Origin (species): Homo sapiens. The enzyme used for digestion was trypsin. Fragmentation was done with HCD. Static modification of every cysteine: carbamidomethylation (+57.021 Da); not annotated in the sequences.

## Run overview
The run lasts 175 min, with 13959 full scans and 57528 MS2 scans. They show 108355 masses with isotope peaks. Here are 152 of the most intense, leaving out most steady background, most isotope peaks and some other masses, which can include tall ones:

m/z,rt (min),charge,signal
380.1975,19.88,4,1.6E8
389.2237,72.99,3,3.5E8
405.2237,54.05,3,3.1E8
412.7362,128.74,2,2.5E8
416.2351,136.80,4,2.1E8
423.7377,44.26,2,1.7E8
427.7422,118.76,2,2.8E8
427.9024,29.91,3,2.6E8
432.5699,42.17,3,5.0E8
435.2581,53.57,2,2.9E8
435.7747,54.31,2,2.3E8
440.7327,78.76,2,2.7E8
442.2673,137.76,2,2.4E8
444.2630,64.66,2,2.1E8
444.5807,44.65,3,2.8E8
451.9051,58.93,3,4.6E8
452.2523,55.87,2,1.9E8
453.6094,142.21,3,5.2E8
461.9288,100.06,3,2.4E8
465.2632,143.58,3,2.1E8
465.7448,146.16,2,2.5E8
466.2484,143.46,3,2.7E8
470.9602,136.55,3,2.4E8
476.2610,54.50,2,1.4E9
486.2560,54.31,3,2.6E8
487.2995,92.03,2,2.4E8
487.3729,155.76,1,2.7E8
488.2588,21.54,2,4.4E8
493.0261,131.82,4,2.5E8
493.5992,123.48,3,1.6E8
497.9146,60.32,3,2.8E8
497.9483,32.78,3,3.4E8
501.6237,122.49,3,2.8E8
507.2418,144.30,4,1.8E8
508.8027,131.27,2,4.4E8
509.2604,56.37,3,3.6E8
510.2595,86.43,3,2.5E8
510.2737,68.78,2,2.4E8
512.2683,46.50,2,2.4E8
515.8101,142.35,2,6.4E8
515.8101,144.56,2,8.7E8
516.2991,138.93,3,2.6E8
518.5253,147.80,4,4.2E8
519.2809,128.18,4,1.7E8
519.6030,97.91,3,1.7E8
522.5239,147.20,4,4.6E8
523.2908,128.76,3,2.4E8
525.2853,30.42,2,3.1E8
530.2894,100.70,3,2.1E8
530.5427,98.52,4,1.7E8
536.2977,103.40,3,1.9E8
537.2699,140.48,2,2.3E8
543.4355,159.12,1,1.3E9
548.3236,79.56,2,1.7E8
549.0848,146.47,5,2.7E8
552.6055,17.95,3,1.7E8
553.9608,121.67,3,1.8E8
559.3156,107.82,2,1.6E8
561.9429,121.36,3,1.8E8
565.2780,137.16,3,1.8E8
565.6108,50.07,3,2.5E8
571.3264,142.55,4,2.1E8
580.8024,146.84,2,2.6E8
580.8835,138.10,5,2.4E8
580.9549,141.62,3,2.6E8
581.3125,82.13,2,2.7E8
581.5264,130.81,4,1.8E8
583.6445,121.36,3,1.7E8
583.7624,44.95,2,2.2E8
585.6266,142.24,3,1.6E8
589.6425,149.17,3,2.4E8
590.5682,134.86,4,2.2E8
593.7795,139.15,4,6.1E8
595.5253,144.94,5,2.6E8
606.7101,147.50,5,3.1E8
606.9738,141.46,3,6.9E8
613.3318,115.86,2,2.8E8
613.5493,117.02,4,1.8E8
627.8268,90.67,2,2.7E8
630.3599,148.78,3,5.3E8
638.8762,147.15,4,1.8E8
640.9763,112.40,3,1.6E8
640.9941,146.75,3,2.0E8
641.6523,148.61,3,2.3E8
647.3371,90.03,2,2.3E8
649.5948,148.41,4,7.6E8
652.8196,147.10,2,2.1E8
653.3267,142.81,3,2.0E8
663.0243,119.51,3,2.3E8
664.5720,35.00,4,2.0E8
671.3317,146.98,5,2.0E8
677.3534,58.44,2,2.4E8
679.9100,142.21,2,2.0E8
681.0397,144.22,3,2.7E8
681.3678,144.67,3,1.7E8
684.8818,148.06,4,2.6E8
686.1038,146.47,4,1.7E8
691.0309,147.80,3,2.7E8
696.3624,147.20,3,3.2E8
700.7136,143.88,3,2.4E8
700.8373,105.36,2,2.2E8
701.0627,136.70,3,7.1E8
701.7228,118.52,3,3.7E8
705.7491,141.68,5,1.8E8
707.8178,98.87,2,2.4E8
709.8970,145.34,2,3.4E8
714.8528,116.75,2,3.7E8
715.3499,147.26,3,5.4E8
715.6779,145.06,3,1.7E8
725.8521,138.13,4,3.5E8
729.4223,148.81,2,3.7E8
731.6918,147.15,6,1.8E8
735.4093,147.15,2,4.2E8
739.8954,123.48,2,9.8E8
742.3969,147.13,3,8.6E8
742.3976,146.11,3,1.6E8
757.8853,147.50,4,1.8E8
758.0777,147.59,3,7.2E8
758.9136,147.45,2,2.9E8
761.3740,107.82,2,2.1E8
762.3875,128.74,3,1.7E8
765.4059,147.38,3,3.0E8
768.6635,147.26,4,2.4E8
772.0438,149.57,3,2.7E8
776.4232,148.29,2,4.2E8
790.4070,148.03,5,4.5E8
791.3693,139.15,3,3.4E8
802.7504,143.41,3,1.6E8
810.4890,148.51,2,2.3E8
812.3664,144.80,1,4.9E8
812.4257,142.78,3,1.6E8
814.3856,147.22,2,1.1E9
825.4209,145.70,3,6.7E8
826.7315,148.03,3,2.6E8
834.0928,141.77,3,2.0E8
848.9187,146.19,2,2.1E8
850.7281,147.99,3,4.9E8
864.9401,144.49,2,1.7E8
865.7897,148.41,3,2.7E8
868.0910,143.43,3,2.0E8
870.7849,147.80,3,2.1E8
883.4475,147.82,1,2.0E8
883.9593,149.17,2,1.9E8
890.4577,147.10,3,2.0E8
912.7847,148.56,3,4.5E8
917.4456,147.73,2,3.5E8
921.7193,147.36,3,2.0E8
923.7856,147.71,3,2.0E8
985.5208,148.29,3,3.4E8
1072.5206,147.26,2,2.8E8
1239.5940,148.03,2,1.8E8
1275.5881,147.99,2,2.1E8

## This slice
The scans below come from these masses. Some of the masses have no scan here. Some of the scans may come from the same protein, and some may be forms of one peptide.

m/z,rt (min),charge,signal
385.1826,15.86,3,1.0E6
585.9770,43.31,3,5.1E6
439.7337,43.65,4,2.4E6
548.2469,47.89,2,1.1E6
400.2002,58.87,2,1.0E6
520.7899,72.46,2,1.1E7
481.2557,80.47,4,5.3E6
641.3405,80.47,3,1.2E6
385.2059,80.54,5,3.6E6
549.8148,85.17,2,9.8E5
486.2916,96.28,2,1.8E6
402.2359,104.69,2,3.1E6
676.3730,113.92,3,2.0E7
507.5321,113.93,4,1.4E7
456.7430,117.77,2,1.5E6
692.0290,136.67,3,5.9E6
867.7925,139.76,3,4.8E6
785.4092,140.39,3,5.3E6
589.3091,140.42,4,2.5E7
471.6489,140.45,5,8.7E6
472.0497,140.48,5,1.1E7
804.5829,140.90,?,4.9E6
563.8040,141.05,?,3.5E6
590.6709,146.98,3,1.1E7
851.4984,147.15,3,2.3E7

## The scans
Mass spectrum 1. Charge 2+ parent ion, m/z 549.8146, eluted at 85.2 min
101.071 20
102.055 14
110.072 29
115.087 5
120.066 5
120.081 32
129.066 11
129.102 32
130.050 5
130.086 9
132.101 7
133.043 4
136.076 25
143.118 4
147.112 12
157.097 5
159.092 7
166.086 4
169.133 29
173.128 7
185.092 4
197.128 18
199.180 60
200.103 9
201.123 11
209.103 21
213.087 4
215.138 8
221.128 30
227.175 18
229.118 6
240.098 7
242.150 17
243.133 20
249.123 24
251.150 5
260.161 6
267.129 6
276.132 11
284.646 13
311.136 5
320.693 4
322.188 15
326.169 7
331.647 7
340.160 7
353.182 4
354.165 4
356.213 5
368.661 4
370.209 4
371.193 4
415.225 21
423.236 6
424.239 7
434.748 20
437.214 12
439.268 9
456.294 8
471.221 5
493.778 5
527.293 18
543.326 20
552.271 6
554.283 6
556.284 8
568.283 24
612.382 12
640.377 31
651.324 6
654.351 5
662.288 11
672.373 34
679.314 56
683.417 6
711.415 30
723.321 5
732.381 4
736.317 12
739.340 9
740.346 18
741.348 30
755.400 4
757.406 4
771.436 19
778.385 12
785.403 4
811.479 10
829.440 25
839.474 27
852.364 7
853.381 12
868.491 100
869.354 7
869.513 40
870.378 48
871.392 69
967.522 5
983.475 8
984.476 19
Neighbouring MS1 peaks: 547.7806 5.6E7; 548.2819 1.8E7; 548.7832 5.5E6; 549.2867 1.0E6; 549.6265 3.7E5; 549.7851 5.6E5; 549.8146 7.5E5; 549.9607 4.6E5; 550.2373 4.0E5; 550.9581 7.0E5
Marked peaks: 132.101 -> y1 +L | 260.161 -> y2 +Q | 829.440 -> y7 | 527.293 -> b4 | 640.377 -> b5 +I | 320.693 -> b5²⁺ | 711.415 -> b6 +A | 356.213 -> b6²⁺ | 839.474 -> b7 +Q | 967.522 -> b8 +Q | 242.150 -> y2-H2O | 243.133 -> y2-NH3 | 370.209 -> y3-H2O | 371.193 -> y3-NH3 | 612.382 -> a5 | 683.417 -> a6 | 811.479 -> a7 | 101.071 -> imm. Q | 102.055 -> imm. E
Peptide candidates:
1) RIEQIAQQL	probable, 90%

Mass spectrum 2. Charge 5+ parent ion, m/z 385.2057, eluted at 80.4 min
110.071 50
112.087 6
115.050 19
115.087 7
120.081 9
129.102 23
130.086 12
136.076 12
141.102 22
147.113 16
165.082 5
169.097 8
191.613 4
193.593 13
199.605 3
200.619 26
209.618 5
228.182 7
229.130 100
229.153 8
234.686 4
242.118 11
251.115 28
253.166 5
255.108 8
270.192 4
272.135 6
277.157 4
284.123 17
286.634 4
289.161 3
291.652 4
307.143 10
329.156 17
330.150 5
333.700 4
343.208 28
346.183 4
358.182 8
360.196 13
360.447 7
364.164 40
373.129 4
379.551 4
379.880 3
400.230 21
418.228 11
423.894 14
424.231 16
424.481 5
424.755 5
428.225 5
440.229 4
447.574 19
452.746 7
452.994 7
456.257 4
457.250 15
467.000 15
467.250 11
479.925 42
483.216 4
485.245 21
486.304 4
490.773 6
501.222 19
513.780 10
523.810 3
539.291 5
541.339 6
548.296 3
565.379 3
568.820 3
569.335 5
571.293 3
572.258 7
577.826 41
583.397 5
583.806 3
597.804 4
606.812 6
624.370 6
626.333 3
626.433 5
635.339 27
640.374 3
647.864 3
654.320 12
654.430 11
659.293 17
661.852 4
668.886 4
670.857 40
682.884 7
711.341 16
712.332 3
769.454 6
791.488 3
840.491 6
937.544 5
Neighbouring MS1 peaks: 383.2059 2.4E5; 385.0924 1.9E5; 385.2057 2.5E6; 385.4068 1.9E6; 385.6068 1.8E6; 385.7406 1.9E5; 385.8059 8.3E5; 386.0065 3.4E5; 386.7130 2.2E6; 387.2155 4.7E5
Marked peaks: 147.113 -> y1 +K | 307.143 -> y2 +C | 364.164 -> y3 +G | 501.222 -> y4 +H | 251.115 -> y4²⁺ | 572.258 -> y5 +A | 286.634 -> y5²⁺ | 659.293 -> y6 +S | 330.150 -> y6²⁺ | 577.826 -> y10²⁺ | 635.339 -> y11²⁺ +D | 423.894 -> y11³⁺ | 670.857 -> y12²⁺ +A | 447.574 -> y12³⁺ | 479.925 -> y13³⁺ +P | 115.050 -> b2 +GG | 193.593 -> b4²⁺ +DR | 485.245 -> b5 +V | 291.652 -> b6²⁺ +P | 539.291 -> b16³⁺ | 129.102 -> y1-H2O | 130.086 -> y1-NH3 | 483.216 -> y4-H2O | 568.820 -> y10-H2O²⁺ | 626.333 -> y11-H2O²⁺ | 661.852 -> y12-H2O²⁺ | 457.250 -> a5 | 141.102 -> internal PA-CO | 169.097 -> internal PA | 270.192 -> internal LR | 272.135 -> internal DR | 284.123 -> internal PAD | 329.156 -> internal GDR | 428.225 -> internal GDRV | 456.257 -> internal ADLR | 110.071 -> imm. H | 112.087 -> imm. R-NH3 | 424.231 -> y11³⁺ isotope
Peptide candidates:
1) GGDRVPADLRIISAHGCK	confident, 99%

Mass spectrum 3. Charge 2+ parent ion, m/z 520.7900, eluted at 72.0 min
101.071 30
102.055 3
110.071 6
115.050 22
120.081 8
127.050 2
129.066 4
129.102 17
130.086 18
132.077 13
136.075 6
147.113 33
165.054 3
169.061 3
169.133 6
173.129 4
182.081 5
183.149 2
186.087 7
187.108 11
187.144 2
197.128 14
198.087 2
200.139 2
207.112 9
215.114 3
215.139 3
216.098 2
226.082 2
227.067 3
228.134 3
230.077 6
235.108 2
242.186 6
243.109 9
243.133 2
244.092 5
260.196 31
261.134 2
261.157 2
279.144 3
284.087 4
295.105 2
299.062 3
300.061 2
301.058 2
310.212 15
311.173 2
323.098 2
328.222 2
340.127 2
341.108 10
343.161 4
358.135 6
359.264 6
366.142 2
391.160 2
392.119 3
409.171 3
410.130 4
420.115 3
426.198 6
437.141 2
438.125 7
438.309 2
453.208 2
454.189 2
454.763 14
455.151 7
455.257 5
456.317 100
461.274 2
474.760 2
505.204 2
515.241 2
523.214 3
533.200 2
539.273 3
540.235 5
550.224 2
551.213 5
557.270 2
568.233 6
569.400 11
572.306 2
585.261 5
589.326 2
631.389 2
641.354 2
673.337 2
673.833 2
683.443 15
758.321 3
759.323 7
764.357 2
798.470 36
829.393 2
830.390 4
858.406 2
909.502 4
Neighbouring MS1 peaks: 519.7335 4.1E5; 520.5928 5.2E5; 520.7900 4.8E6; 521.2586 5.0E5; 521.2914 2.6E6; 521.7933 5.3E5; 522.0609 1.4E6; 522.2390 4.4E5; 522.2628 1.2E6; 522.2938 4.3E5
Marked peaks: 147.113 -> y1 +K | 260.196 -> y2 +L | 359.264 -> y3 +V | 456.317 -> y4 +P | 569.400 -> y5 +I | 683.443 -> y6 +N | 798.470 -> y7 +D | 115.050 -> b2 +GG | 243.109 -> b3 +Q | 358.135 -> b4 +D | 585.261 -> b6 +NI | 129.102 -> y1-H2O | 130.086 -> y1-NH3 | 242.186 -> y2-H2O | 438.309 -> y4-H2O | 909.502 -> y8-NH3 | 454.763 -> y8-H2O²⁺ | 455.257 -> y8-NH3²⁺ | 226.082 -> b3-NH3 | 340.127 -> b4-H2O | 341.108 -> b4-NH3 | 455.151 -> b5-NH3 | 568.233 -> b6-NH3 | 764.357 -> b8-NH3 | 215.114 -> a3 | 557.270 -> a6 | 169.133 -> internal PV-CO | 186.087 -> internal GQ | 197.128 -> internal PV | 200.139 -> internal NI-CO | 216.098 -> internal QD-CO | 228.134 -> internal NI | 230.077 -> internal DN | 244.092 -> internal QD | 310.212 -> internal IPV | 343.161 -> internal DNI | 101.071 -> imm. Q
Peptide candidates:
1) GGQDNIPVLK	confident, 99%

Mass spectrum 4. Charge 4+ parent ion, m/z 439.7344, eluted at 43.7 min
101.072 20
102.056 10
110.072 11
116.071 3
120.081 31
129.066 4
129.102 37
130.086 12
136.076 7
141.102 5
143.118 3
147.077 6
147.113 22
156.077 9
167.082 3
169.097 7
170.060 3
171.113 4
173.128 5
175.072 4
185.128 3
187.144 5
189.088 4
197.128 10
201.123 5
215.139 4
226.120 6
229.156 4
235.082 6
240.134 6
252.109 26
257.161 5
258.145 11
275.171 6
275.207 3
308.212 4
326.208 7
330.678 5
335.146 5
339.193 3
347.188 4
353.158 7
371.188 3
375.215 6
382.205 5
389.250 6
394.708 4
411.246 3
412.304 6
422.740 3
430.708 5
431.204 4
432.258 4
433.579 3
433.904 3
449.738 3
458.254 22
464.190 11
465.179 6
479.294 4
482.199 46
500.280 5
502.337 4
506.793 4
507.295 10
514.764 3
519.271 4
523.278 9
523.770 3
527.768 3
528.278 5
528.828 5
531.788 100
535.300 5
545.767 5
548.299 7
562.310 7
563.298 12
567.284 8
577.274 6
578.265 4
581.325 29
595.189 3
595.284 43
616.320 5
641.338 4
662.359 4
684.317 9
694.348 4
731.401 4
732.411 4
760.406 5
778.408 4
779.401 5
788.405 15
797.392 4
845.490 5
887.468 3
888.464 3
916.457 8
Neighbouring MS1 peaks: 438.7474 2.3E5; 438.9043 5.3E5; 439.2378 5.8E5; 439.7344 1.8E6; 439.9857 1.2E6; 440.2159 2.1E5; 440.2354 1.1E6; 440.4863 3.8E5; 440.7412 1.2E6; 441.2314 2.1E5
Marked peaks: 147.113 -> y1 +K | 275.171 -> y2 +Q | 500.280 -> y4 +PQ | 422.740 -> y7²⁺ +RTS | 458.254 -> y8²⁺ +A | 531.788 -> y9²⁺ +F | 581.325 -> y10²⁺ +V | 252.109 -> b2 +NH | 353.158 -> b3 +T | 482.199 -> b4 +E | 595.284 -> b5 +I | 694.348 -> b6 +V | 129.102 -> y1-H2O | 130.086 -> y1-NH3 | 257.161 -> y2-H2O | 258.145 -> y2-NH3 | 449.738 -> y8-NH3²⁺ | 523.278 -> y9-NH3²⁺ | 235.082 -> b2-NH3 | 335.146 -> b3-H2O | 464.190 -> b4-H2O | 577.274 -> b5-H2O | 567.284 -> a5 | 189.088 -> internal TS | 226.120 -> internal PQ | 375.215 -> internal FAR | 101.072 -> imm. Q | 102.056 -> imm. E | 110.072 -> imm. H | 120.081 -> imm. F
Peptide candidates:
1) NHTEIVFARTSPQQK	confident, 99%

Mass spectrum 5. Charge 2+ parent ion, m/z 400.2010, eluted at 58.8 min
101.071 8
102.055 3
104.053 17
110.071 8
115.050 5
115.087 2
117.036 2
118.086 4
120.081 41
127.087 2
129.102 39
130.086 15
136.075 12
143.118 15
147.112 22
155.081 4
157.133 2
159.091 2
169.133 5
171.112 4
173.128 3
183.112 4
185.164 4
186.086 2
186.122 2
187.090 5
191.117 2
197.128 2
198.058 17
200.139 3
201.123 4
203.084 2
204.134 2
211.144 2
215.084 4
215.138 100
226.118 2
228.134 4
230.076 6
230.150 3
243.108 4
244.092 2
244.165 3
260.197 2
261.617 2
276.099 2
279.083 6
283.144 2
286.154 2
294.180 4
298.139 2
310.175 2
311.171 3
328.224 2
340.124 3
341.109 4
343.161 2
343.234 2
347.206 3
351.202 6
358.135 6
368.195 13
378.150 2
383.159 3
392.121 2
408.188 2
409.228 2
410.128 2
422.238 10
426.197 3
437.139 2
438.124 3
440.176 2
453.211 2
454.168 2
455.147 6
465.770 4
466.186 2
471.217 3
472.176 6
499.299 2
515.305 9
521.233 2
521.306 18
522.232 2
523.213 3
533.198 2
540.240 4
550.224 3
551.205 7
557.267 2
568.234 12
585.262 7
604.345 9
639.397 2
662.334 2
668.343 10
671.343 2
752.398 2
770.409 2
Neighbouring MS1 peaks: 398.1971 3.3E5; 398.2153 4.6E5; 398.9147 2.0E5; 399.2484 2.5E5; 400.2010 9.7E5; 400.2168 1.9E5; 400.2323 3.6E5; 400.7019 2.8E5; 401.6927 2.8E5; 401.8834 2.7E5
Against scan 3, the neutral mass is about 241.18 Da lighter. Shared peaks include that scan's b2, b3, b4 and b6. Moved by the same mass: that scan's y3 to 118.086 (y1 here), y4 to 215.138 (y2 here), y5 to 328.224 (y3 here).
Marked peaks: 118.086 -> y1 +V | 215.138 -> y2 +P | 328.224 -> y3 +I | 115.050 -> b2 +GG | 243.108 -> b3 +Q | 358.135 -> b4 +D | 472.176 -> b5 +N | 585.262 -> b6 +I | 197.128 -> y2-H2O | 340.124 -> b4-H2O | 341.109 -> b4-NH3 | 454.168 -> b5-H2O | 455.147 -> b5-NH3 | 568.234 -> b6-NH3 | 557.267 -> a6 | 343.161 -> internal DNI | 471.217 -> internal QDNI | 101.071 -> imm. Q
Peptide candidates:
1) GGQDNIPV	confident, 99%

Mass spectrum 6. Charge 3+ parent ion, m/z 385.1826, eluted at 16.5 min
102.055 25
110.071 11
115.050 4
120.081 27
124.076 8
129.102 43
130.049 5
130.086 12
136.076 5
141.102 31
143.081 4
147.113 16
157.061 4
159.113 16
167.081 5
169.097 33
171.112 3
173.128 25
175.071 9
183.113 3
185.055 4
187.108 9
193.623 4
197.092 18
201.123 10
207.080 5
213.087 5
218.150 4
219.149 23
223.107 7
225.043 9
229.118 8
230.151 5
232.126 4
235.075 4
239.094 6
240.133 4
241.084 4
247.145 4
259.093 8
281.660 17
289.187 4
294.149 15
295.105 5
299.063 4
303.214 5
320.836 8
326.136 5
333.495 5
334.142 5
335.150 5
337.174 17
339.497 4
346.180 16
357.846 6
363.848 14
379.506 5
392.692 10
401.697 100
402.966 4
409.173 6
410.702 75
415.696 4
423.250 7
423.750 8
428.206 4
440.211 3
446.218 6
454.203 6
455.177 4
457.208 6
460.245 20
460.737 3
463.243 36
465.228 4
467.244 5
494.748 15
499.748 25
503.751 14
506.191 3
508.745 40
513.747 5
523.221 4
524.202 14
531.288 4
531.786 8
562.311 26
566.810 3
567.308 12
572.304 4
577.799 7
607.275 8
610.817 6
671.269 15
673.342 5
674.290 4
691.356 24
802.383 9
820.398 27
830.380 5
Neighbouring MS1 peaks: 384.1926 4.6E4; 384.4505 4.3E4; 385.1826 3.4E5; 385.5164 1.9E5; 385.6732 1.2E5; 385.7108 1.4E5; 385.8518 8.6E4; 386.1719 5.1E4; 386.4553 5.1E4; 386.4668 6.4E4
Marked peaks: 147.113 -> y1 +K | 303.214 -> y2 +R | 463.243 -> y3 +C | 232.126 -> y3²⁺ | 562.311 -> y4 +V | 281.660 -> y4²⁺ | 691.356 -> y5 +E | 346.180 -> y5²⁺ | 820.398 -> y6 +E | 410.702 -> y6²⁺ | 503.751 -> y8²⁺ +SV | 235.075 -> b2 +M[+15.9949]S | 334.142 -> b3 +V | 129.102 -> y1-H2O | 130.086 -> y1-NH3 | 446.218 -> y3-NH3 | 673.342 -> y5-H2O | 337.174 -> y5-H2O²⁺ | 802.383 -> y6-H2O | 401.697 -> y6-H2O²⁺ | 494.748 -> y8-H2O²⁺ | 207.080 -> a2 | 363.848 -> p-CH4SO³⁺ | 379.506 -> p-NH3³⁺ | 102.055 -> imm. E
Peptide candidates:
1) M[+15.9949]SVEEVCRK	confident, 99%

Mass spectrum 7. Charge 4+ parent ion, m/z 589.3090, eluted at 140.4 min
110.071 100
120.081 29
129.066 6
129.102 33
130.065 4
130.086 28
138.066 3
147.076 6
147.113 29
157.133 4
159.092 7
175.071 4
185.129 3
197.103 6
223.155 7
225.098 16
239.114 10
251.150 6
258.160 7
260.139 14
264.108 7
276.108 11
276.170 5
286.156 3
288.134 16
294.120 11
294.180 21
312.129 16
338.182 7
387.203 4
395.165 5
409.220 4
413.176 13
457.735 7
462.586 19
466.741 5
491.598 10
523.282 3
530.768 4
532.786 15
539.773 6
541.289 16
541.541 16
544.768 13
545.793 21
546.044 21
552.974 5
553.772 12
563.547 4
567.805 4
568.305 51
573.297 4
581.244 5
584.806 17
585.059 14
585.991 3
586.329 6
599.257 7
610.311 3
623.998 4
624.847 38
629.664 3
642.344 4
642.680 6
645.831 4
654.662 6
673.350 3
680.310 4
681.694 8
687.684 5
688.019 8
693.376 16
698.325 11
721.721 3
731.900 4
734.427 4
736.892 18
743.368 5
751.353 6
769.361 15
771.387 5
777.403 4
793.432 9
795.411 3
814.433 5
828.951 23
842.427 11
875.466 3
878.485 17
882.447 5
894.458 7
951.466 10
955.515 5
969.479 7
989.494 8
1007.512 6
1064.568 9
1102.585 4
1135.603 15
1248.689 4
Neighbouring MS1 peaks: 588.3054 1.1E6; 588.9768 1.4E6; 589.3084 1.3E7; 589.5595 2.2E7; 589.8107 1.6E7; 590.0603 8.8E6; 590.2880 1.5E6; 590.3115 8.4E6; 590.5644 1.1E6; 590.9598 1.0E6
Marked peaks: 147.113 -> y1 +K | 294.180 -> y2 +F | 734.427 -> y6 | 894.458 -> y7 +C | 1064.568 -> y9 +GL | 532.786 -> y9²⁺ | 1135.603 -> y10 +A | 568.305 -> y10²⁺ | 1248.689 -> y11 +I | 624.847 -> y11²⁺ | 693.376 -> y12²⁺ +H | 462.586 -> y12³⁺ | 736.892 -> y13²⁺ +S | 491.598 -> y13³⁺ | 793.432 -> y14²⁺ +L | 828.951 -> y15²⁺ +A | 552.974 -> y15³⁺ | 878.485 -> y16²⁺ +V | 585.991 -> y16³⁺ | 545.793 -> y19⁴⁺ +HTW | 175.071 -> b2 +SS | 312.129 -> b3 +H | 413.176 -> b4 +T | 599.257 -> b5 +W | 698.325 -> b6 +V | 769.361 -> b7 +A | 882.447 -> b8 +L | 969.479 -> b9 +S | 553.772 -> b10²⁺ +H | 610.311 -> b11²⁺ +I | 645.831 -> b12²⁺ +A | 654.662 -> b18³⁺ | 687.684 -> b19³⁺ +V | 129.102 -> y1-H2O | 130.086 -> y1-NH3 | 276.170 -> y2-H2O | 294.120 -> b3-H2O | 395.165 -> b4-H2O | 581.244 -> b5-H2O | 680.310 -> b6-H2O | 751.353 -> b7-H2O | 951.466 -> b9-H2O | 544.768 -> b10-H2O²⁺ | 147.076 -> a2 | 584.806 -> p-H2O⁴⁺ | 129.066 -> internal AG | 157.133 -> internal AL-CO | 185.129 -> internal AL | 197.103 -> internal SH-CO | 223.155 -> internal HI-CO | 225.098 -> internal SH | 239.114 -> internal HT | 251.150 -> internal HI | 258.160 -> internal WV-CO | 260.139 -> internal TW-CO | 286.156 -> internal WV | 288.134 -> internal TW | 338.182 -> internal LSH | 387.203 -> internal TWV | 409.220 -> internal ALSH | 110.071 -> imm. H | 120.081 -> imm. F | 159.092 -> imm. W | 546.044 -> y19⁴⁺ isotope | 585.059 -> p-H2O⁴⁺ isotope | 586.329 -> y16³⁺ isotope | 688.019 -> b19³⁺ isotope
Peptide candidates:
1) SSHTWVALSHIAGLCNRAVFK	confident, 99%

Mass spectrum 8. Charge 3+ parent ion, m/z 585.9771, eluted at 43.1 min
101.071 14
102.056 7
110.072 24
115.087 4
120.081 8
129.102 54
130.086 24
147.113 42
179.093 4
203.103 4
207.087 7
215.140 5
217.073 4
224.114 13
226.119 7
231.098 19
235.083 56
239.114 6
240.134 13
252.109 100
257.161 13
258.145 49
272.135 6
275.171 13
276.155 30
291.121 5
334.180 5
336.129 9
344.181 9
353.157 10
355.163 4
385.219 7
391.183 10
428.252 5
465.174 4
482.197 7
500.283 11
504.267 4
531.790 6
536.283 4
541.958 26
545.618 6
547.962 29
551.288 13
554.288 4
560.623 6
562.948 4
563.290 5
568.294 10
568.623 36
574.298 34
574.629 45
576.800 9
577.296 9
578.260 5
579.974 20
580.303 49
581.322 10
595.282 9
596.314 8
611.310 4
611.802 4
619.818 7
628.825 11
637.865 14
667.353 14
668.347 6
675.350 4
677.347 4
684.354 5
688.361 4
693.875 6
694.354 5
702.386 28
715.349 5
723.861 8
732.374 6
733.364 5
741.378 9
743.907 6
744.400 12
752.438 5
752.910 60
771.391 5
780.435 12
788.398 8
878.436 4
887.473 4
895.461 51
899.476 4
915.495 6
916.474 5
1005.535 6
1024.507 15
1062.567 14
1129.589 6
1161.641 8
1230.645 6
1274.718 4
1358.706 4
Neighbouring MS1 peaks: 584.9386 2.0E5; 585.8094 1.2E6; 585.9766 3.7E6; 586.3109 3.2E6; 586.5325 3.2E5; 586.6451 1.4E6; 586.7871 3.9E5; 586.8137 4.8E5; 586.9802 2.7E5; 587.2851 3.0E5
The same neutral mass as scan 4, at another charge. Recurring here: that scan's b4, b5, b6, y1, y2, y4, y9²⁺ and y10²⁺.
Marked peaks: 147.113 -> y1 +K | 275.171 -> y2 +Q | 500.283 -> y4 +PQ | 688.361 -> y6 +TS | 915.495 -> y8 +AR | 1062.567 -> y9 +F | 531.790 -> y9²⁺ | 1161.641 -> y10 +V | 581.322 -> y10²⁺ | 1274.718 -> y11 +I | 637.865 -> y11²⁺ | 702.386 -> y12²⁺ +E | 752.910 -> y13²⁺ +T | 547.962 -> y14³⁺ +H | 252.109 -> b2 +NH | 353.157 -> b3 +T | 482.197 -> b4 +E | 595.282 -> b5 +I | 694.354 -> b6 +V | 628.825 -> b11²⁺ | 677.347 -> b12²⁺ +P | 741.378 -> b13²⁺ +Q | 129.102 -> y1-H2O | 130.086 -> y1-NH3 | 257.161 -> y2-H2O | 258.145 -> y2-NH3 | 385.219 -> y3-H2O | 693.875 -> y12-NH3²⁺ | 743.907 -> y13-H2O²⁺ | 744.400 -> y13-NH3²⁺ | 235.083 -> b2-NH3 | 336.129 -> b3-NH3 | 465.174 -> b4-NH3 | 578.260 -> b5-NH3 | 619.818 -> b11-H2O²⁺ | 668.347 -> b12-H2O²⁺ | 732.374 -> b13-H2O²⁺ | 224.114 -> a2 | 579.974 -> p-H2O³⁺ | 580.303 -> p-NH3³⁺ | 203.103 -> internal TE-CO | 226.119 -> internal PQ | 231.098 -> internal TE | 239.114 -> internal HT | 344.181 -> internal TEI | 101.071 -> imm. Q | 102.056 -> imm. E | 110.072 -> imm. H | 120.081 -> imm. F
Peptide candidates:
1) NHTEIVFARTSPQQK	confident, 99%

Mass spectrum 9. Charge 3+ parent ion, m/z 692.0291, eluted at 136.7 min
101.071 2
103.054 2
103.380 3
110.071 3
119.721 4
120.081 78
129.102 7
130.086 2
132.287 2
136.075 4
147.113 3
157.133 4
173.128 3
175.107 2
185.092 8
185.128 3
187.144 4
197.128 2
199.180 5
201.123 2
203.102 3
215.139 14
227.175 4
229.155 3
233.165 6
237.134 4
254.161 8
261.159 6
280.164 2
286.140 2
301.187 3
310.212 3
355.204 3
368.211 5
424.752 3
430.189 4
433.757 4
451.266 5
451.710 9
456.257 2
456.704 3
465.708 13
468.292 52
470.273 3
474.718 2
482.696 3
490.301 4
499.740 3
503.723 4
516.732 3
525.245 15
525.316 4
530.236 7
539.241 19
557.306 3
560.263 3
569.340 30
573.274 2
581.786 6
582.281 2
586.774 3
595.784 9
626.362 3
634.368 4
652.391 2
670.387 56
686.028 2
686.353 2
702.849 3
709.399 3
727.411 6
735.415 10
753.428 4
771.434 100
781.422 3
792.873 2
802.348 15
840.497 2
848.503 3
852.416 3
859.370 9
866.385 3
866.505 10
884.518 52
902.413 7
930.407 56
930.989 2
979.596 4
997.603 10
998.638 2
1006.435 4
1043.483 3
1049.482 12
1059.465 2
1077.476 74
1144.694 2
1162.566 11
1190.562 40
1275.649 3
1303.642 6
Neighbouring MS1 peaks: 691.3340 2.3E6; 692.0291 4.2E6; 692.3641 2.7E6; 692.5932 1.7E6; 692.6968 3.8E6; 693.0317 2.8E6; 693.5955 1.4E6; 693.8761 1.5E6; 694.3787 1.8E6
Marked peaks: 215.139 -> y2 +PV | 468.292 -> y4 +PR | 569.340 -> y5 +T | 670.387 -> y6 +T | 771.434 -> y7 +T | 884.518 -> y8 +L | 997.603 -> y9 +L | 185.128 -> b2 +AL | 470.273 -> b4 +ER | 802.348 -> b7 +CGD | 859.370 -> b8 +G | 430.189 -> b8²⁺ | 930.407 -> b9 +A | 465.708 -> b9²⁺ | 1077.476 -> b10 +F | 539.241 -> b10²⁺ | 1190.562 -> b11 +L | 595.784 -> b11²⁺ | 1303.642 -> b12 +L | 702.849 -> b13²⁺ +T | 852.416 -> b16²⁺ +TTP | 197.128 -> y2-H2O | 451.266 -> y4-NH3 | 753.428 -> y7-H2O | 866.505 -> y8-H2O | 433.757 -> y8-H2O²⁺ | 979.596 -> y9-H2O | 490.301 -> y9-H2O²⁺ | 456.704 -> b9-H2O²⁺ | 1059.465 -> b10-H2O | 530.236 -> b10-H2O²⁺ | 586.774 -> b11-H2O²⁺ | 157.133 -> a2 | 902.413 -> a9 | 1049.482 -> a10 | 1162.566 -> a11 | 1275.649 -> a12 | 686.028 -> p-H2O³⁺ | 686.353 -> p-NH3³⁺ | 175.107 -> internal TT-CO | 185.092 -> internal TT-H2O | 199.180 -> internal LL-CO | 203.102 -> internal TT | 227.175 -> internal LL | 233.165 -> internal FL-CO | 254.161 -> internal PR | 261.159 -> internal FL | 456.257 -> internal TTPR | 120.081 -> imm. F
Peptide candidates:
1) ALERCGDGAFLLTTTPRPV	confident, 99%

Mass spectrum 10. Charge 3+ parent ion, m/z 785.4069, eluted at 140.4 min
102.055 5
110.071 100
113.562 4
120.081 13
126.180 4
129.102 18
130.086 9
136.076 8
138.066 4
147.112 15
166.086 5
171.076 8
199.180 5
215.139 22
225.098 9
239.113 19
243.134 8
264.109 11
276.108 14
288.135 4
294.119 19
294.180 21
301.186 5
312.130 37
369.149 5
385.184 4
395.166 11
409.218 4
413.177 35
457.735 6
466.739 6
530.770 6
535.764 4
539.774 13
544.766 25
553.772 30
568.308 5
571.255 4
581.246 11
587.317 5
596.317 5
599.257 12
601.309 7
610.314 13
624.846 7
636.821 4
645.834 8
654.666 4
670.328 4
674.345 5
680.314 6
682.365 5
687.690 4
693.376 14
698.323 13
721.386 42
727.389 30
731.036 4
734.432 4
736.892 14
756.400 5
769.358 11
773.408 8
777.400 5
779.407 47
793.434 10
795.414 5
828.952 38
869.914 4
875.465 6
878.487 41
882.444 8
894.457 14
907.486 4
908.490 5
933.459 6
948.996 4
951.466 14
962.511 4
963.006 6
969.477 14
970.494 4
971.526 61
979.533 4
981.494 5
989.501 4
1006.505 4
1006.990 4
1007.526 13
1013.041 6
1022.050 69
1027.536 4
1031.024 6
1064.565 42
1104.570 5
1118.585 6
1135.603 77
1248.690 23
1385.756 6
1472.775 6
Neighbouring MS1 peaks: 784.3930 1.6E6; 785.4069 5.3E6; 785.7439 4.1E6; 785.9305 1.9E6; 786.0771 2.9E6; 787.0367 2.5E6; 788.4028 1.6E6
Same neutral mass as scan 7, at another charge and at about the same time. The peaks in common include that scan's y10²⁺, y11, y11²⁺, y12²⁺, y13²⁺, y14²⁺, y15²⁺ and y16²⁺.
Marked peaks: 147.112 -> y1 +K | 294.180 -> y2 +F | 734.432 -> y6 | 894.457 -> y7 +C | 1064.565 -> y9 +GL | 1135.603 -> y10 +A | 568.308 -> y10²⁺ | 1248.690 -> y11 +I | 624.846 -> y11²⁺ | 1385.756 -> y12 +H | 693.376 -> y12²⁺ | 1472.775 -> y13 +S | 736.892 -> y13²⁺ | 793.434 -> y14²⁺ +L | 828.952 -> y15²⁺ +A | 878.487 -> y16²⁺ +V | 971.526 -> y17²⁺ +W | 1022.050 -> y18²⁺ +T | 727.389 -> y19³⁺ +H | 756.400 -> y20³⁺ +S | 312.130 -> b3 +SSH | 413.177 -> b4 +T | 599.257 -> b5 +W | 698.323 -> b6 +V | 769.358 -> b7 +A | 385.184 -> b7²⁺ | 882.444 -> b8 +L | 969.477 -> b9 +S | 553.772 -> b10²⁺ +H | 610.314 -> b11²⁺ +I | 645.834 -> b12²⁺ +A | 674.345 -> b13²⁺ +G | 981.494 -> b18²⁺ | 1031.024 -> b19²⁺ +V | 129.102 -> y1-H2O | 130.086 -> y1-NH3 | 1118.585 -> y10-NH3 | 963.006 -> y17-NH3²⁺ | 1013.041 -> y18-H2O²⁺ | 294.119 -> b3-H2O | 395.166 -> b4-H2O | 581.246 -> b5-H2O | 680.314 -> b6-H2O | 951.466 -> b9-H2O | 544.766 -> b10-H2O²⁺ | 601.309 -> b11-H2O²⁺ | 636.821 -> b12-H2O²⁺ | 670.328 -> a6 | 779.407 -> p-H2O³⁺ | 225.098 -> internal SH | 239.113 -> internal HT | 288.135 -> internal TW | 409.218 -> internal ALSH | 110.071 -> imm. H | 120.081 -> imm. F
Peptide candidates:
1) SSHTWVALSHIAGLCNRAVFK	confident, 99%

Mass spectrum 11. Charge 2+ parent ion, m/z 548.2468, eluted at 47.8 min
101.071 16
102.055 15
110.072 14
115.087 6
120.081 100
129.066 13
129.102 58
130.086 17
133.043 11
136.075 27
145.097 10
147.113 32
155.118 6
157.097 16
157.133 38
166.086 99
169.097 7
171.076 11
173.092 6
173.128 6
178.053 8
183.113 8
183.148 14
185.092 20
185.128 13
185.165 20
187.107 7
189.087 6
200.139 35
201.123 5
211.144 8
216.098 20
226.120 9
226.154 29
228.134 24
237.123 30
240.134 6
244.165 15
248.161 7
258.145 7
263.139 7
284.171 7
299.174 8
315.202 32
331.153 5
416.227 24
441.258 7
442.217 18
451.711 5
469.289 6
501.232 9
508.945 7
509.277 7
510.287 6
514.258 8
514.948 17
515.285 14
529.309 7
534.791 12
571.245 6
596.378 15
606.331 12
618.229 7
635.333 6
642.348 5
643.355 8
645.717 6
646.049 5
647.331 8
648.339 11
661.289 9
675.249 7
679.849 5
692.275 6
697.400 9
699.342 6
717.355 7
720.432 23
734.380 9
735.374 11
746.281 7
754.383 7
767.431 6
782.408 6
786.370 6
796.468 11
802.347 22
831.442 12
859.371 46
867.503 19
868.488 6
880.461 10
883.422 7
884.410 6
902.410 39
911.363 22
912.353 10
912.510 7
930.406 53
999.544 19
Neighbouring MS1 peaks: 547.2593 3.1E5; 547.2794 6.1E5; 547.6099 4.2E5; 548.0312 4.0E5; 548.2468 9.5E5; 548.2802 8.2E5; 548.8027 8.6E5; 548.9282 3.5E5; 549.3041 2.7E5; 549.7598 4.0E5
Marked peaks: 166.086 -> y1 +F | 237.123 -> y2 +A | 911.363 -> y8 | 185.128 -> b2 +AL | 802.347 -> b7 | 859.371 -> b8 +G | 930.406 -> b9 +A | 157.133 -> a2 | 902.410 -> a9 | 102.055 -> imm. E | 120.081 -> imm. F | 133.043 -> imm. C(cam)
Peptide candidates:
1) ALERCGDGAF	possible, 40%

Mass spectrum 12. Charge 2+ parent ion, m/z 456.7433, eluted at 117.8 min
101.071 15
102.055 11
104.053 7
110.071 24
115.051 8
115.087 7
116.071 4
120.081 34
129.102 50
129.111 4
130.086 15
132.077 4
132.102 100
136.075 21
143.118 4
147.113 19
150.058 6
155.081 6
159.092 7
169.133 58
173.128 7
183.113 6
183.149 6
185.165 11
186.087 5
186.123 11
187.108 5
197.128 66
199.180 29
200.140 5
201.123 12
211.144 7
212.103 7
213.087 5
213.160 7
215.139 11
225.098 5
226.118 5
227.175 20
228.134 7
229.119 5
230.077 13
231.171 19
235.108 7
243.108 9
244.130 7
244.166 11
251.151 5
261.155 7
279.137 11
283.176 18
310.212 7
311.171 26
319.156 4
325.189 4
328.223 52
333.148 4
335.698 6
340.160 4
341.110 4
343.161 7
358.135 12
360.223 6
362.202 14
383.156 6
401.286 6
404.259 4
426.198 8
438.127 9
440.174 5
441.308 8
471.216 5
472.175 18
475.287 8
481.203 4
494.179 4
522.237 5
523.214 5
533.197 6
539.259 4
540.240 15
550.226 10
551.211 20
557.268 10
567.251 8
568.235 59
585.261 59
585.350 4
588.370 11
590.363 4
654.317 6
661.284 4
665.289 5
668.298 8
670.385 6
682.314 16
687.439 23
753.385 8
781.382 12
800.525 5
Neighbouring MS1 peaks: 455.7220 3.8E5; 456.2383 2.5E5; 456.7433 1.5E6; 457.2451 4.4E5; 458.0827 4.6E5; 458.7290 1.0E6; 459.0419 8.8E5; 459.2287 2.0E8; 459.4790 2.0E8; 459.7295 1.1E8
Compared with scan 5, the neutral mass is about 113.08 Da heavier. The peaks in common include scan 5's b2, b3, b4, b5 and b6. Shifted by that mass: that scan's y1 to 231.171 (y2 here), y2 to 328.223 (y3 here), y3 to 441.308 (y4 here).
Marked peaks: 132.102 -> y1 +L | 231.171 -> y2 +V | 328.223 -> y3 +P | 441.308 -> y4 +I | 670.385 -> y6 +DN | 115.051 -> b2 +GG | 243.108 -> b3 +Q | 358.135 -> b4 +D | 472.175 -> b5 +N | 585.261 -> b6 +I | 682.314 -> b7 +P | 781.382 -> b8 +V | 213.160 -> y2-H2O | 310.212 -> y3-H2O | 225.098 -> b3-H2O | 341.110 -> b4-NH3 | 567.251 -> b6-H2O | 568.235 -> b6-NH3 | 665.289 -> b7-NH3 | 557.268 -> a6 | 654.317 -> a7 | 753.385 -> a8 | 325.189 -> internal NIP | 343.161 -> internal DNI | 471.216 -> internal QDNI | 101.071 -> imm. Q
Peptide candidates:
1) GGQDNIPVL	confident, 99%

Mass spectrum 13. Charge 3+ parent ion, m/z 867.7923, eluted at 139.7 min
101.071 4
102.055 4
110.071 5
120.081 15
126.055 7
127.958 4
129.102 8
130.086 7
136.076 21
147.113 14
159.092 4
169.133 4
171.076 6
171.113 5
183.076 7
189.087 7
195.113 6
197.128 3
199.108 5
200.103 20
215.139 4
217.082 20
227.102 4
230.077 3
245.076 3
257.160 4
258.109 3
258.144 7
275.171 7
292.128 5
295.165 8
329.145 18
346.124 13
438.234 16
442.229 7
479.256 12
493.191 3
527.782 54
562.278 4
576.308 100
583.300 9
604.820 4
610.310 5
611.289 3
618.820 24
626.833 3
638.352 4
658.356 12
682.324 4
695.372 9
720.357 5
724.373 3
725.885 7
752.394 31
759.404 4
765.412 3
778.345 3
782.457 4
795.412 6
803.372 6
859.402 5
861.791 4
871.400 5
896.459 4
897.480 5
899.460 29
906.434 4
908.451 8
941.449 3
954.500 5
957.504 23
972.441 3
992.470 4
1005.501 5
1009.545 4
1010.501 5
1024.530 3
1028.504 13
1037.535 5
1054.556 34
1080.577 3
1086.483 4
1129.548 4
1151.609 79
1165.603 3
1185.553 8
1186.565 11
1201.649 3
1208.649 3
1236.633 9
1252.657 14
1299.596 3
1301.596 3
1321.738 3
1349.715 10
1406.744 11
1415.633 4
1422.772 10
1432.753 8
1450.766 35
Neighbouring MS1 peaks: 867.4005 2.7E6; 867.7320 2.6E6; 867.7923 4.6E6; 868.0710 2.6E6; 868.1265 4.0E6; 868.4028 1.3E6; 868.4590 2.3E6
Marked peaks: 147.113 -> y1 +K | 658.356 -> y5 | 759.404 -> y6 +T | 957.504 -> y8 +PT | 479.256 -> y8²⁺ | 1054.556 -> y9 +P | 527.782 -> y9²⁺ | 1151.609 -> y10 +P | 576.308 -> y10²⁺ | 1252.657 -> y11 +T | 626.833 -> y11²⁺ | 1080.577 -> y20²⁺ | 1201.649 -> y22²⁺ +EI | 200.103 -> b2 +AQ | 329.145 -> b3 +E | 442.229 -> b4 +I | 782.457 -> b7 +LAR | 897.480 -> b8 +D | 954.500 -> b9 +G | 1165.603 -> b11 +PN | 583.300 -> b11²⁺ | 1236.633 -> b12 +A | 618.820 -> b12²⁺ | 1349.715 -> b13 +L | 1450.766 -> b14 +T | 725.885 -> b14²⁺ | 129.102 -> y1-H2O | 130.086 -> y1-NH3 | 1037.535 -> y9-NH3 | 183.076 -> b2-NH3 | 610.310 -> b12-NH3²⁺ | 1432.753 -> b14-H2O | 1422.772 -> a14 | 861.791 -> p-H2O³⁺ | 171.113 -> internal TP-CO | 195.113 -> internal PP | 197.128 -> internal LT-H2O | 199.108 -> internal TP | 215.139 -> internal LT | 227.102 -> internal PE | 258.109 -> internal QE | 101.071 -> imm. Q | 102.055 -> imm. E | 159.092 -> imm. W
Peptide candidates:
1) AQEILARDGPNALTPPPTTPEWVK	confident, 99%

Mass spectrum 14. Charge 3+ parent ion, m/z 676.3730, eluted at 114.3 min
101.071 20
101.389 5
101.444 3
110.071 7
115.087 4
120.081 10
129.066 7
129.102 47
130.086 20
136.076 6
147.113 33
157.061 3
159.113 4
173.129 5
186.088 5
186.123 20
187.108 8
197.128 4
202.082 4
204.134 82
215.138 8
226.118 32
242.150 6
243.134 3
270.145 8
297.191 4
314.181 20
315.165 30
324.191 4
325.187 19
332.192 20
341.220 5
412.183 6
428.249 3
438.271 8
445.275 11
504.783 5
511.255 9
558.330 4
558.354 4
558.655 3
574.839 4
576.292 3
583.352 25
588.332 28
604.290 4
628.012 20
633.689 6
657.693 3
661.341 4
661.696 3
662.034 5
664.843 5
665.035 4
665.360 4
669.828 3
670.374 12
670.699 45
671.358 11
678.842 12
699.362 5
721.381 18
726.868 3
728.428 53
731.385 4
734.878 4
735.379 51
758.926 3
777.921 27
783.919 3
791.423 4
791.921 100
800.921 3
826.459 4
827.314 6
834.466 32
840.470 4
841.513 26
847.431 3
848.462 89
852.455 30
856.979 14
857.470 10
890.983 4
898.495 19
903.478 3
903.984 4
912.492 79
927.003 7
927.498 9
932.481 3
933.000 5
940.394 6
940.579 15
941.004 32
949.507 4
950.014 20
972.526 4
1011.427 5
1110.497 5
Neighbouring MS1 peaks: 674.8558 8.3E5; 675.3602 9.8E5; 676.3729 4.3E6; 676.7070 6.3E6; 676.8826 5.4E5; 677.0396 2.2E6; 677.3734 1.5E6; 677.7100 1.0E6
Marked peaks: 147.113 -> y1 +K | 204.134 -> y2 +G | 332.192 -> y3 +Q | 445.275 -> y4 +L | 558.354 -> y5 +L | 588.332 -> y10²⁺ | 758.926 -> y13²⁺ +ILD | 633.689 -> y16³⁺ +PER | 129.066 -> b2 +GA | 226.118 -> b3 +P | 852.455 -> b8 | 504.783 -> b9²⁺ +R | 678.842 -> b12²⁺ +CST | 735.379 -> b13²⁺ +I | 791.921 -> b14²⁺ +L | 848.462 -> b15²⁺ +L | 912.492 -> b16²⁺ +Q | 941.004 -> b17²⁺ +G | 129.102 -> y1-H2O | 130.086 -> y1-NH3 | 186.123 -> y2-H2O | 187.108 -> y2-NH3 | 314.181 -> y3-H2O | 315.165 -> y3-NH3 | 428.249 -> y4-NH3 | 841.513 -> y8-H2O | 669.828 -> b12-H2O²⁺ | 726.868 -> b13-NH3²⁺ | 903.478 -> b16-H2O²⁺ | 903.984 -> b16-NH3²⁺ | 932.481 -> b17-NH3²⁺ | 101.071 -> a2 | 670.374 -> p-H2O³⁺ | 670.699 -> p-NH3³⁺ | 186.088 -> internal QG | 197.128 -> internal TI-H2O | 215.138 -> internal TI | 242.150 -> internal LQ
Peptide candidates:
1) GAPERILDRCSTILLQGK	confident, 99%

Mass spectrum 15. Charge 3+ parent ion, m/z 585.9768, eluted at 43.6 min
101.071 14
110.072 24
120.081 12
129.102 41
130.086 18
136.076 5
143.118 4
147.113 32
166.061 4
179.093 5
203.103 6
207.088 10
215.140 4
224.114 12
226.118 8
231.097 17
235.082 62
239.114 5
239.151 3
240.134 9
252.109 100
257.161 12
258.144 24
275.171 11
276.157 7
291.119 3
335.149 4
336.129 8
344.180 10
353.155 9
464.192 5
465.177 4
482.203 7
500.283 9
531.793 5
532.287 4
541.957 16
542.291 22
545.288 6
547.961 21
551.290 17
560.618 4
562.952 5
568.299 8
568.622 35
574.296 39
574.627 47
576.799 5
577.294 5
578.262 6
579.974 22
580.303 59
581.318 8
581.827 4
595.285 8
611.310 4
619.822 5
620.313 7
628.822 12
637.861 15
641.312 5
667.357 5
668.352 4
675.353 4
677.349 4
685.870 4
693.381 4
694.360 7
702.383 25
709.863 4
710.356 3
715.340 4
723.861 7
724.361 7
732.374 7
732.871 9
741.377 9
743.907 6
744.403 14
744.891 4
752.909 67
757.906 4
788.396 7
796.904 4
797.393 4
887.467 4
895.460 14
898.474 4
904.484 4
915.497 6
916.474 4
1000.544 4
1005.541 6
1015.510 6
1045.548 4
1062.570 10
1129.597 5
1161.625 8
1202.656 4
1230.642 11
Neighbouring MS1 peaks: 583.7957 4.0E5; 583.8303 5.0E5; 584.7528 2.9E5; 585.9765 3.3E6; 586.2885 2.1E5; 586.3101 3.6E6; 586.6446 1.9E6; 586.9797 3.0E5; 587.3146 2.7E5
The same neutral mass as scan 4, in a different charge state and at about the same time. Recurring here: scan 4's b4, b5, b6, y1, y2, y4, y9²⁺ and y10²⁺.
Marked peaks: 147.113 -> y1 +K | 275.171 -> y2 +Q | 500.283 -> y4 +PQ | 915.497 -> y8 | 1062.570 -> y9 +F | 531.793 -> y9²⁺ | 1161.625 -> y10 +V | 581.318 -> y10²⁺ | 637.861 -> y11²⁺ +I | 702.383 -> y12²⁺ +E | 752.909 -> y13²⁺ +T | 547.961 -> y14³⁺ +H | 252.109 -> b2 +NH | 353.155 -> b3 +T | 482.203 -> b4 +E | 595.285 -> b5 +I | 694.360 -> b6 +V | 628.822 -> b11²⁺ | 677.349 -> b12²⁺ +P | 741.377 -> b13²⁺ +Q | 129.102 -> y1-H2O | 130.086 -> y1-NH3 | 257.161 -> y2-H2O | 258.144 -> y2-NH3 | 898.474 -> y8-NH3 | 1045.548 -> y9-NH3 | 693.381 -> y12-H2O²⁺ | 743.907 -> y13-H2O²⁺ | 744.403 -> y13-NH3²⁺ | 235.082 -> b2-NH3 | 335.149 -> b3-H2O | 336.129 -> b3-NH3 | 464.192 -> b4-H2O | 465.177 -> b4-NH3 | 578.262 -> b5-NH3 | 576.799 -> b10-NH3²⁺ | 619.822 -> b11-H2O²⁺ | 620.313 -> b11-NH3²⁺ | 668.352 -> b12-H2O²⁺ | 732.374 -> b13-H2O²⁺ | 732.871 -> b13-NH3²⁺ | 796.904 -> b14-NH3²⁺ | 224.114 -> a2 | 579.974 -> p-H2O³⁺ | 580.303 -> p-NH3³⁺ | 203.103 -> internal TE-CO | 226.118 -> internal PQ | 231.097 -> internal TE | 239.114 -> internal HT | 344.180 -> internal TEI | 101.071 -> imm. Q | 110.072 -> imm. H | 120.081 -> imm. F
Peptide candidates:
1) NHTEIVFARTSPQQK	confident, 99%

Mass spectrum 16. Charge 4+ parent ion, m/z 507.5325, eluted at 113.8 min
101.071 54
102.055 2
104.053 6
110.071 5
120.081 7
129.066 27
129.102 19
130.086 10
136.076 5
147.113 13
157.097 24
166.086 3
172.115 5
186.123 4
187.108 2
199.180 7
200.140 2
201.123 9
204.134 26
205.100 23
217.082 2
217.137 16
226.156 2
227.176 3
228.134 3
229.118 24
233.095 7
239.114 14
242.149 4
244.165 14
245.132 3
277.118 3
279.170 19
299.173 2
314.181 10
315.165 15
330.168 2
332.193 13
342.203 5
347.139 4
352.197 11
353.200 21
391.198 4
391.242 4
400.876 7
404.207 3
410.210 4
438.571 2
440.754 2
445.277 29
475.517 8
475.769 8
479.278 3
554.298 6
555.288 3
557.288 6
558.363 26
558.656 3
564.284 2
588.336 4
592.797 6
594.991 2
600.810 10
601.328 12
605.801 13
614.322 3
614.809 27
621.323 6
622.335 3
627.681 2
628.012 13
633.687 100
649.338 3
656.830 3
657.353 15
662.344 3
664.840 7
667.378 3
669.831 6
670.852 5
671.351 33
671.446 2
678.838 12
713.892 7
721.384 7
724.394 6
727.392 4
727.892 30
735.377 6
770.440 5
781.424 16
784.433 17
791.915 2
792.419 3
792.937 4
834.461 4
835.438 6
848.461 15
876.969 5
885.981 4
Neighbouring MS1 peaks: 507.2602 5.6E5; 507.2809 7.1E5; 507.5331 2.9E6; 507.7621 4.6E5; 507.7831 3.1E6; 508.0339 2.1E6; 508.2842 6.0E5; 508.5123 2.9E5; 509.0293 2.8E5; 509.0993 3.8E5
The same neutral mass as scan 14, in a different charge state and at about the same time. Recurring here: that scan's b15²⁺, y1, y2, y3, y4, y5, y10²⁺ and y16³⁺.
Marked peaks: 147.113 -> y1 +K | 204.134 -> y2 +G | 332.193 -> y3 +Q | 445.277 -> y4 +L | 558.363 -> y5 +L | 671.446 -> y6 +I | 588.336 -> y10²⁺ | 601.328 -> y15³⁺ | 633.687 -> y16³⁺ +P | 475.517 -> y16⁴⁺ | 129.066 -> b2 +GA | 678.838 -> b12²⁺ | 735.377 -> b13²⁺ +I | 791.915 -> b14²⁺ +L | 848.461 -> b15²⁺ +L | 627.681 -> b17³⁺ +QG | 129.102 -> y1-H2O | 130.086 -> y1-NH3 | 186.123 -> y2-H2O | 187.108 -> y2-NH3 | 314.181 -> y3-H2O | 315.165 -> y3-NH3 | 834.461 -> b8-H2O | 835.438 -> b8-NH3 | 669.831 -> b12-H2O²⁺ | 101.071 -> a2 | 299.173 -> internal LQG | 342.203 -> internal ILD | 724.394 -> internal PERILD | 102.055 -> imm. E | 475.769 -> y16⁴⁺ isotope | 792.419 -> b14²⁺ isotope
Peptide candidates:
1) GAPERILDRCSTILLQGK	confident, 99%

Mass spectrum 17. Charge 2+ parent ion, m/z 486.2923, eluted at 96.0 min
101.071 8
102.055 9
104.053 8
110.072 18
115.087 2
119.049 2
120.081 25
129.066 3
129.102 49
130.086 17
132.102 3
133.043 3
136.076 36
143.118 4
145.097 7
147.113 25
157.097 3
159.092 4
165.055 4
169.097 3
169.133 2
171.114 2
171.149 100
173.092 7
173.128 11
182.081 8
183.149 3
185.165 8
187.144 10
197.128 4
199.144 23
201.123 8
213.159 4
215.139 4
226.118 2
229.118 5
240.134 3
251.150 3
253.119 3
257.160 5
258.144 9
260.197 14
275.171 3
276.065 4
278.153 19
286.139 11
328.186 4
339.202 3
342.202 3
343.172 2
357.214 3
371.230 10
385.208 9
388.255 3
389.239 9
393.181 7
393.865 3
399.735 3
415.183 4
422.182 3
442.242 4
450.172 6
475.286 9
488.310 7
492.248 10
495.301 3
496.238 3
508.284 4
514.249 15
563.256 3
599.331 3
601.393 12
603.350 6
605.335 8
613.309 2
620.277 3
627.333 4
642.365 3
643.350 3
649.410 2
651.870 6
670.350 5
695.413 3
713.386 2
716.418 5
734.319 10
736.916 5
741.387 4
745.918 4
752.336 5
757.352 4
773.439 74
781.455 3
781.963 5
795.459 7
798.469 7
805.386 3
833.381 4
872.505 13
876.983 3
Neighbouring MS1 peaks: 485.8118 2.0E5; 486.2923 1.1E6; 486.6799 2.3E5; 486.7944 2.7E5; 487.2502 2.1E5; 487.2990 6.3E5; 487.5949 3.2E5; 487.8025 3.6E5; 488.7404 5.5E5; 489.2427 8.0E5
Marked peaks: 147.113 -> y1 +K | 260.197 -> y2 +I | 389.239 -> y3 +E | 488.310 -> y4 +V | 601.393 -> y5 +L | 716.418 -> y6 +D | 773.439 -> y7 +G | 872.505 -> y8 +V | 199.144 -> b2 +VV | 129.102 -> y1-H2O | 130.086 -> y1-NH3 | 371.230 -> y3-H2O | 171.149 -> a2 | 286.139 -> internal GDL | 328.186 -> internal DLV | 342.202 -> internal LVE | 385.208 -> internal VGDL | 102.055 -> imm. E
Peptide candidates:
1) VVGDLVEIK	confident, 99%

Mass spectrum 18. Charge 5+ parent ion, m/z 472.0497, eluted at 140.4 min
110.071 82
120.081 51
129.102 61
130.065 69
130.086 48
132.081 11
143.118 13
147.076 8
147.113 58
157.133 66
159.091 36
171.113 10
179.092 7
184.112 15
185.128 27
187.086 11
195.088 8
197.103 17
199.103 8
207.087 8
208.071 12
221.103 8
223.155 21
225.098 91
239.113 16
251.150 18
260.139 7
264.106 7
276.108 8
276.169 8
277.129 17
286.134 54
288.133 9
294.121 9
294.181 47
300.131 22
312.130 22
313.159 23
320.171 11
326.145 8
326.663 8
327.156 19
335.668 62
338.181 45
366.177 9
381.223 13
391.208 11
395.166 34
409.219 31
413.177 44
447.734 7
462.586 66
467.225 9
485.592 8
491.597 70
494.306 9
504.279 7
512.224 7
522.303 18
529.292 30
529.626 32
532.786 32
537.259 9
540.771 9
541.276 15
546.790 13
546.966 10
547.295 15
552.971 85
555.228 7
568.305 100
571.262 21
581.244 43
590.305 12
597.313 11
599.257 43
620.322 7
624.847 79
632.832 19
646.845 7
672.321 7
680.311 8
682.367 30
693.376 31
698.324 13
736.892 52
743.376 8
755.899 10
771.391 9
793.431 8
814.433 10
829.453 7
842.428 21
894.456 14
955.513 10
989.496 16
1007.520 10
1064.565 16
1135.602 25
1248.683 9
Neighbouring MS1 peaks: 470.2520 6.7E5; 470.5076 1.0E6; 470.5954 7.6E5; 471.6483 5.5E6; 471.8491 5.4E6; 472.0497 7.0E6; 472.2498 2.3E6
Marked peaks: 147.113 -> y1 +K | 294.181 -> y2 +F | 894.456 -> y7 | 447.734 -> y7²⁺ | 504.279 -> y8²⁺ +L | 1064.565 -> y9 +G | 532.786 -> y9²⁺ | 1135.602 -> y10 +A | 568.305 -> y10²⁺ | 1248.683 -> y11 +I | 624.847 -> y11²⁺ | 693.376 -> y12²⁺ +H | 462.586 -> y12³⁺ | 736.892 -> y13²⁺ +S | 491.597 -> y13³⁺ | 793.431 -> y14²⁺ +L | 529.292 -> y14³⁺ | 552.971 -> y15³⁺ +A | 312.130 -> b3 +SSH | 413.177 -> b4 +T | 599.257 -> b5 +W | 300.131 -> b5²⁺ | 698.324 -> b6 +V | 129.102 -> y1-H2O | 130.086 -> y1-NH3 | 276.169 -> y2-H2O | 294.121 -> b3-H2O | 395.166 -> b4-H2O | 581.244 -> b5-H2O | 680.311 -> b6-H2O | 147.076 -> a2 | 571.262 -> a5 | 143.118 -> internal VA-CO | 157.133 -> internal AL-CO | 171.113 -> internal VA | 185.128 -> internal AL | 197.103 -> internal SH-CO | 207.087 -> internal SH-H2O | 221.103 -> internal HT-H2O | 223.155 -> internal HI-CO | 225.098 -> internal SH | 239.113 -> internal HT | 251.150 -> internal HI | 260.139 -> internal TW-CO | 288.133 -> internal TW | 320.171 -> internal LSH-H2O | 326.145 -> internal SHT | 338.181 -> internal LSH | 409.219 -> internal ALSH | 512.224 -> internal SHTW | 110.071 -> imm. H | 120.081 -> imm. F | 159.091 -> imm. W | 529.626 -> y14³⁺ isotope
Peptide candidates:
1) SSHTWVALSHIAGLCNRAVFK as its M+2 isotope	confident, 98%

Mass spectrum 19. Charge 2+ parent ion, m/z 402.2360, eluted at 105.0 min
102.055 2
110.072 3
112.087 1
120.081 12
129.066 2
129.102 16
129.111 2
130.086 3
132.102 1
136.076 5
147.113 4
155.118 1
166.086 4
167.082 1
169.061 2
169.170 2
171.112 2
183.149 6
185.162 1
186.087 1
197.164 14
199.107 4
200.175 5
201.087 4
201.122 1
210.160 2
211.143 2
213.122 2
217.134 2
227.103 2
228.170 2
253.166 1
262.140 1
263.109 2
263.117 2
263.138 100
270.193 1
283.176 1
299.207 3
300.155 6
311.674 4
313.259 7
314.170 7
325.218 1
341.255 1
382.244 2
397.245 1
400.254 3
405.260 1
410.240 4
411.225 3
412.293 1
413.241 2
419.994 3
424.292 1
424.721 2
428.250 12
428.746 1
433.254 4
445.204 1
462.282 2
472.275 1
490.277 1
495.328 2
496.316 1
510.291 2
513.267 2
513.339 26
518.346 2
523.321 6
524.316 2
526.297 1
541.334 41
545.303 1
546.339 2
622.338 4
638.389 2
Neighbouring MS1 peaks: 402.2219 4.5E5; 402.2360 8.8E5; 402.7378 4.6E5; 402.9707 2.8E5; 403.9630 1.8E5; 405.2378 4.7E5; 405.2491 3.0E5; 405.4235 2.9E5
Marked peaks: 166.086 -> y1 +F | 263.138 -> y2 +P | 228.170 -> b2 +KV | 299.207 -> b3 +A | 428.250 -> b4 +E | 541.334 -> b5 +I | 638.389 -> b6 +P | 210.160 -> b2-H2O | 211.143 -> b2-NH3 | 410.240 -> b4-H2O | 411.225 -> b4-NH3 | 523.321 -> b5-H2O | 200.175 -> a2 | 400.254 -> a4 | 513.339 -> a5 | 171.112 -> internal VA | 201.087 -> internal AE | 300.155 -> internal VAE | 314.170 -> internal AEI | 413.241 -> internal VAEI | 102.055 -> imm. E | 120.081 -> imm. F
Peptide candidates:
1) KVAEIPF	probable, 95%

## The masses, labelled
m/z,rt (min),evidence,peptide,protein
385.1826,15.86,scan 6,M[+15.9949]SVEEVCRK,ATP1A3
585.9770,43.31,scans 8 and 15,NHTEIVFARTSPQQK,ATP1A3 (or a close relative)
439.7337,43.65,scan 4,NHTEIVFARTSPQQK,ATP1A3 (or a close relative)
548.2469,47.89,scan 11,ALERCGDGAF (only a guess),"PSPC1, if the peptide is right"
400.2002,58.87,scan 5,GGQDNIPV,ATP1A3
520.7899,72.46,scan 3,GGQDNIPVLK,ATP1A3
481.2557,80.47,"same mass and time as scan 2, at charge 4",GGDRVPADLRIISAHGCK,ATP1A3
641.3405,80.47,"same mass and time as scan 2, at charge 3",GGDRVPADLRIISAHGCK,ATP1A3
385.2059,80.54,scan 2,GGDRVPADLRIISAHGCK,ATP1A3
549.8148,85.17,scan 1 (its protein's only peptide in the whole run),RIEQIAQQL,ERCC2 (rests on one peptide)
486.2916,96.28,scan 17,VVGDLVEIK,ATP1A3
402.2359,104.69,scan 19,KVAEIPF,ATP1A3 (or a close relative)
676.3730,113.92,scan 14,GAPERILDRCSTILLQGK,ATP1A3
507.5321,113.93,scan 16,GAPERILDRCSTILLQGK,ATP1A3
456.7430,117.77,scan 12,GGQDNIPVL,ATP1A3
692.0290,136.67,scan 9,ALERCGDGAFLLTTTPRPV,PSPC1
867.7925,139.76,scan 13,AQEILARDGPNALTPPPTTPEWVK,ATP1A3
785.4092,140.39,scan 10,SSHTWVALSHIAGLCNRAVFK,ATP1A3
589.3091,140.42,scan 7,SSHTWVALSHIAGLCNRAVFK,ATP1A3
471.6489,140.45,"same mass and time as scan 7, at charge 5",SSHTWVALSHIAGLCNRAVFK,ATP1A3
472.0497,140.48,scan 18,SSHTWVALSHIAGLCNRAVFK as its M+2 isotope,ATP1A3
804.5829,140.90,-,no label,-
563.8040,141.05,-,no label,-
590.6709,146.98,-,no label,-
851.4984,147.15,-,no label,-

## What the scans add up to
- Scans 2, 3, 4, 5, 6, 7, 8, 10, 12, 13, 14, 15, 16, 17, 18 and 19: 11 peptides of Sodium/potassium-transporting ATPase subunit alpha-3 (ATP1A3, P13637). These scans cover residues 36-44, 58-81, 176-202, 404-434, 466-472, 499-516 and 674-688 of its 1013 residues. 2 of the peptides could also come from a close relative.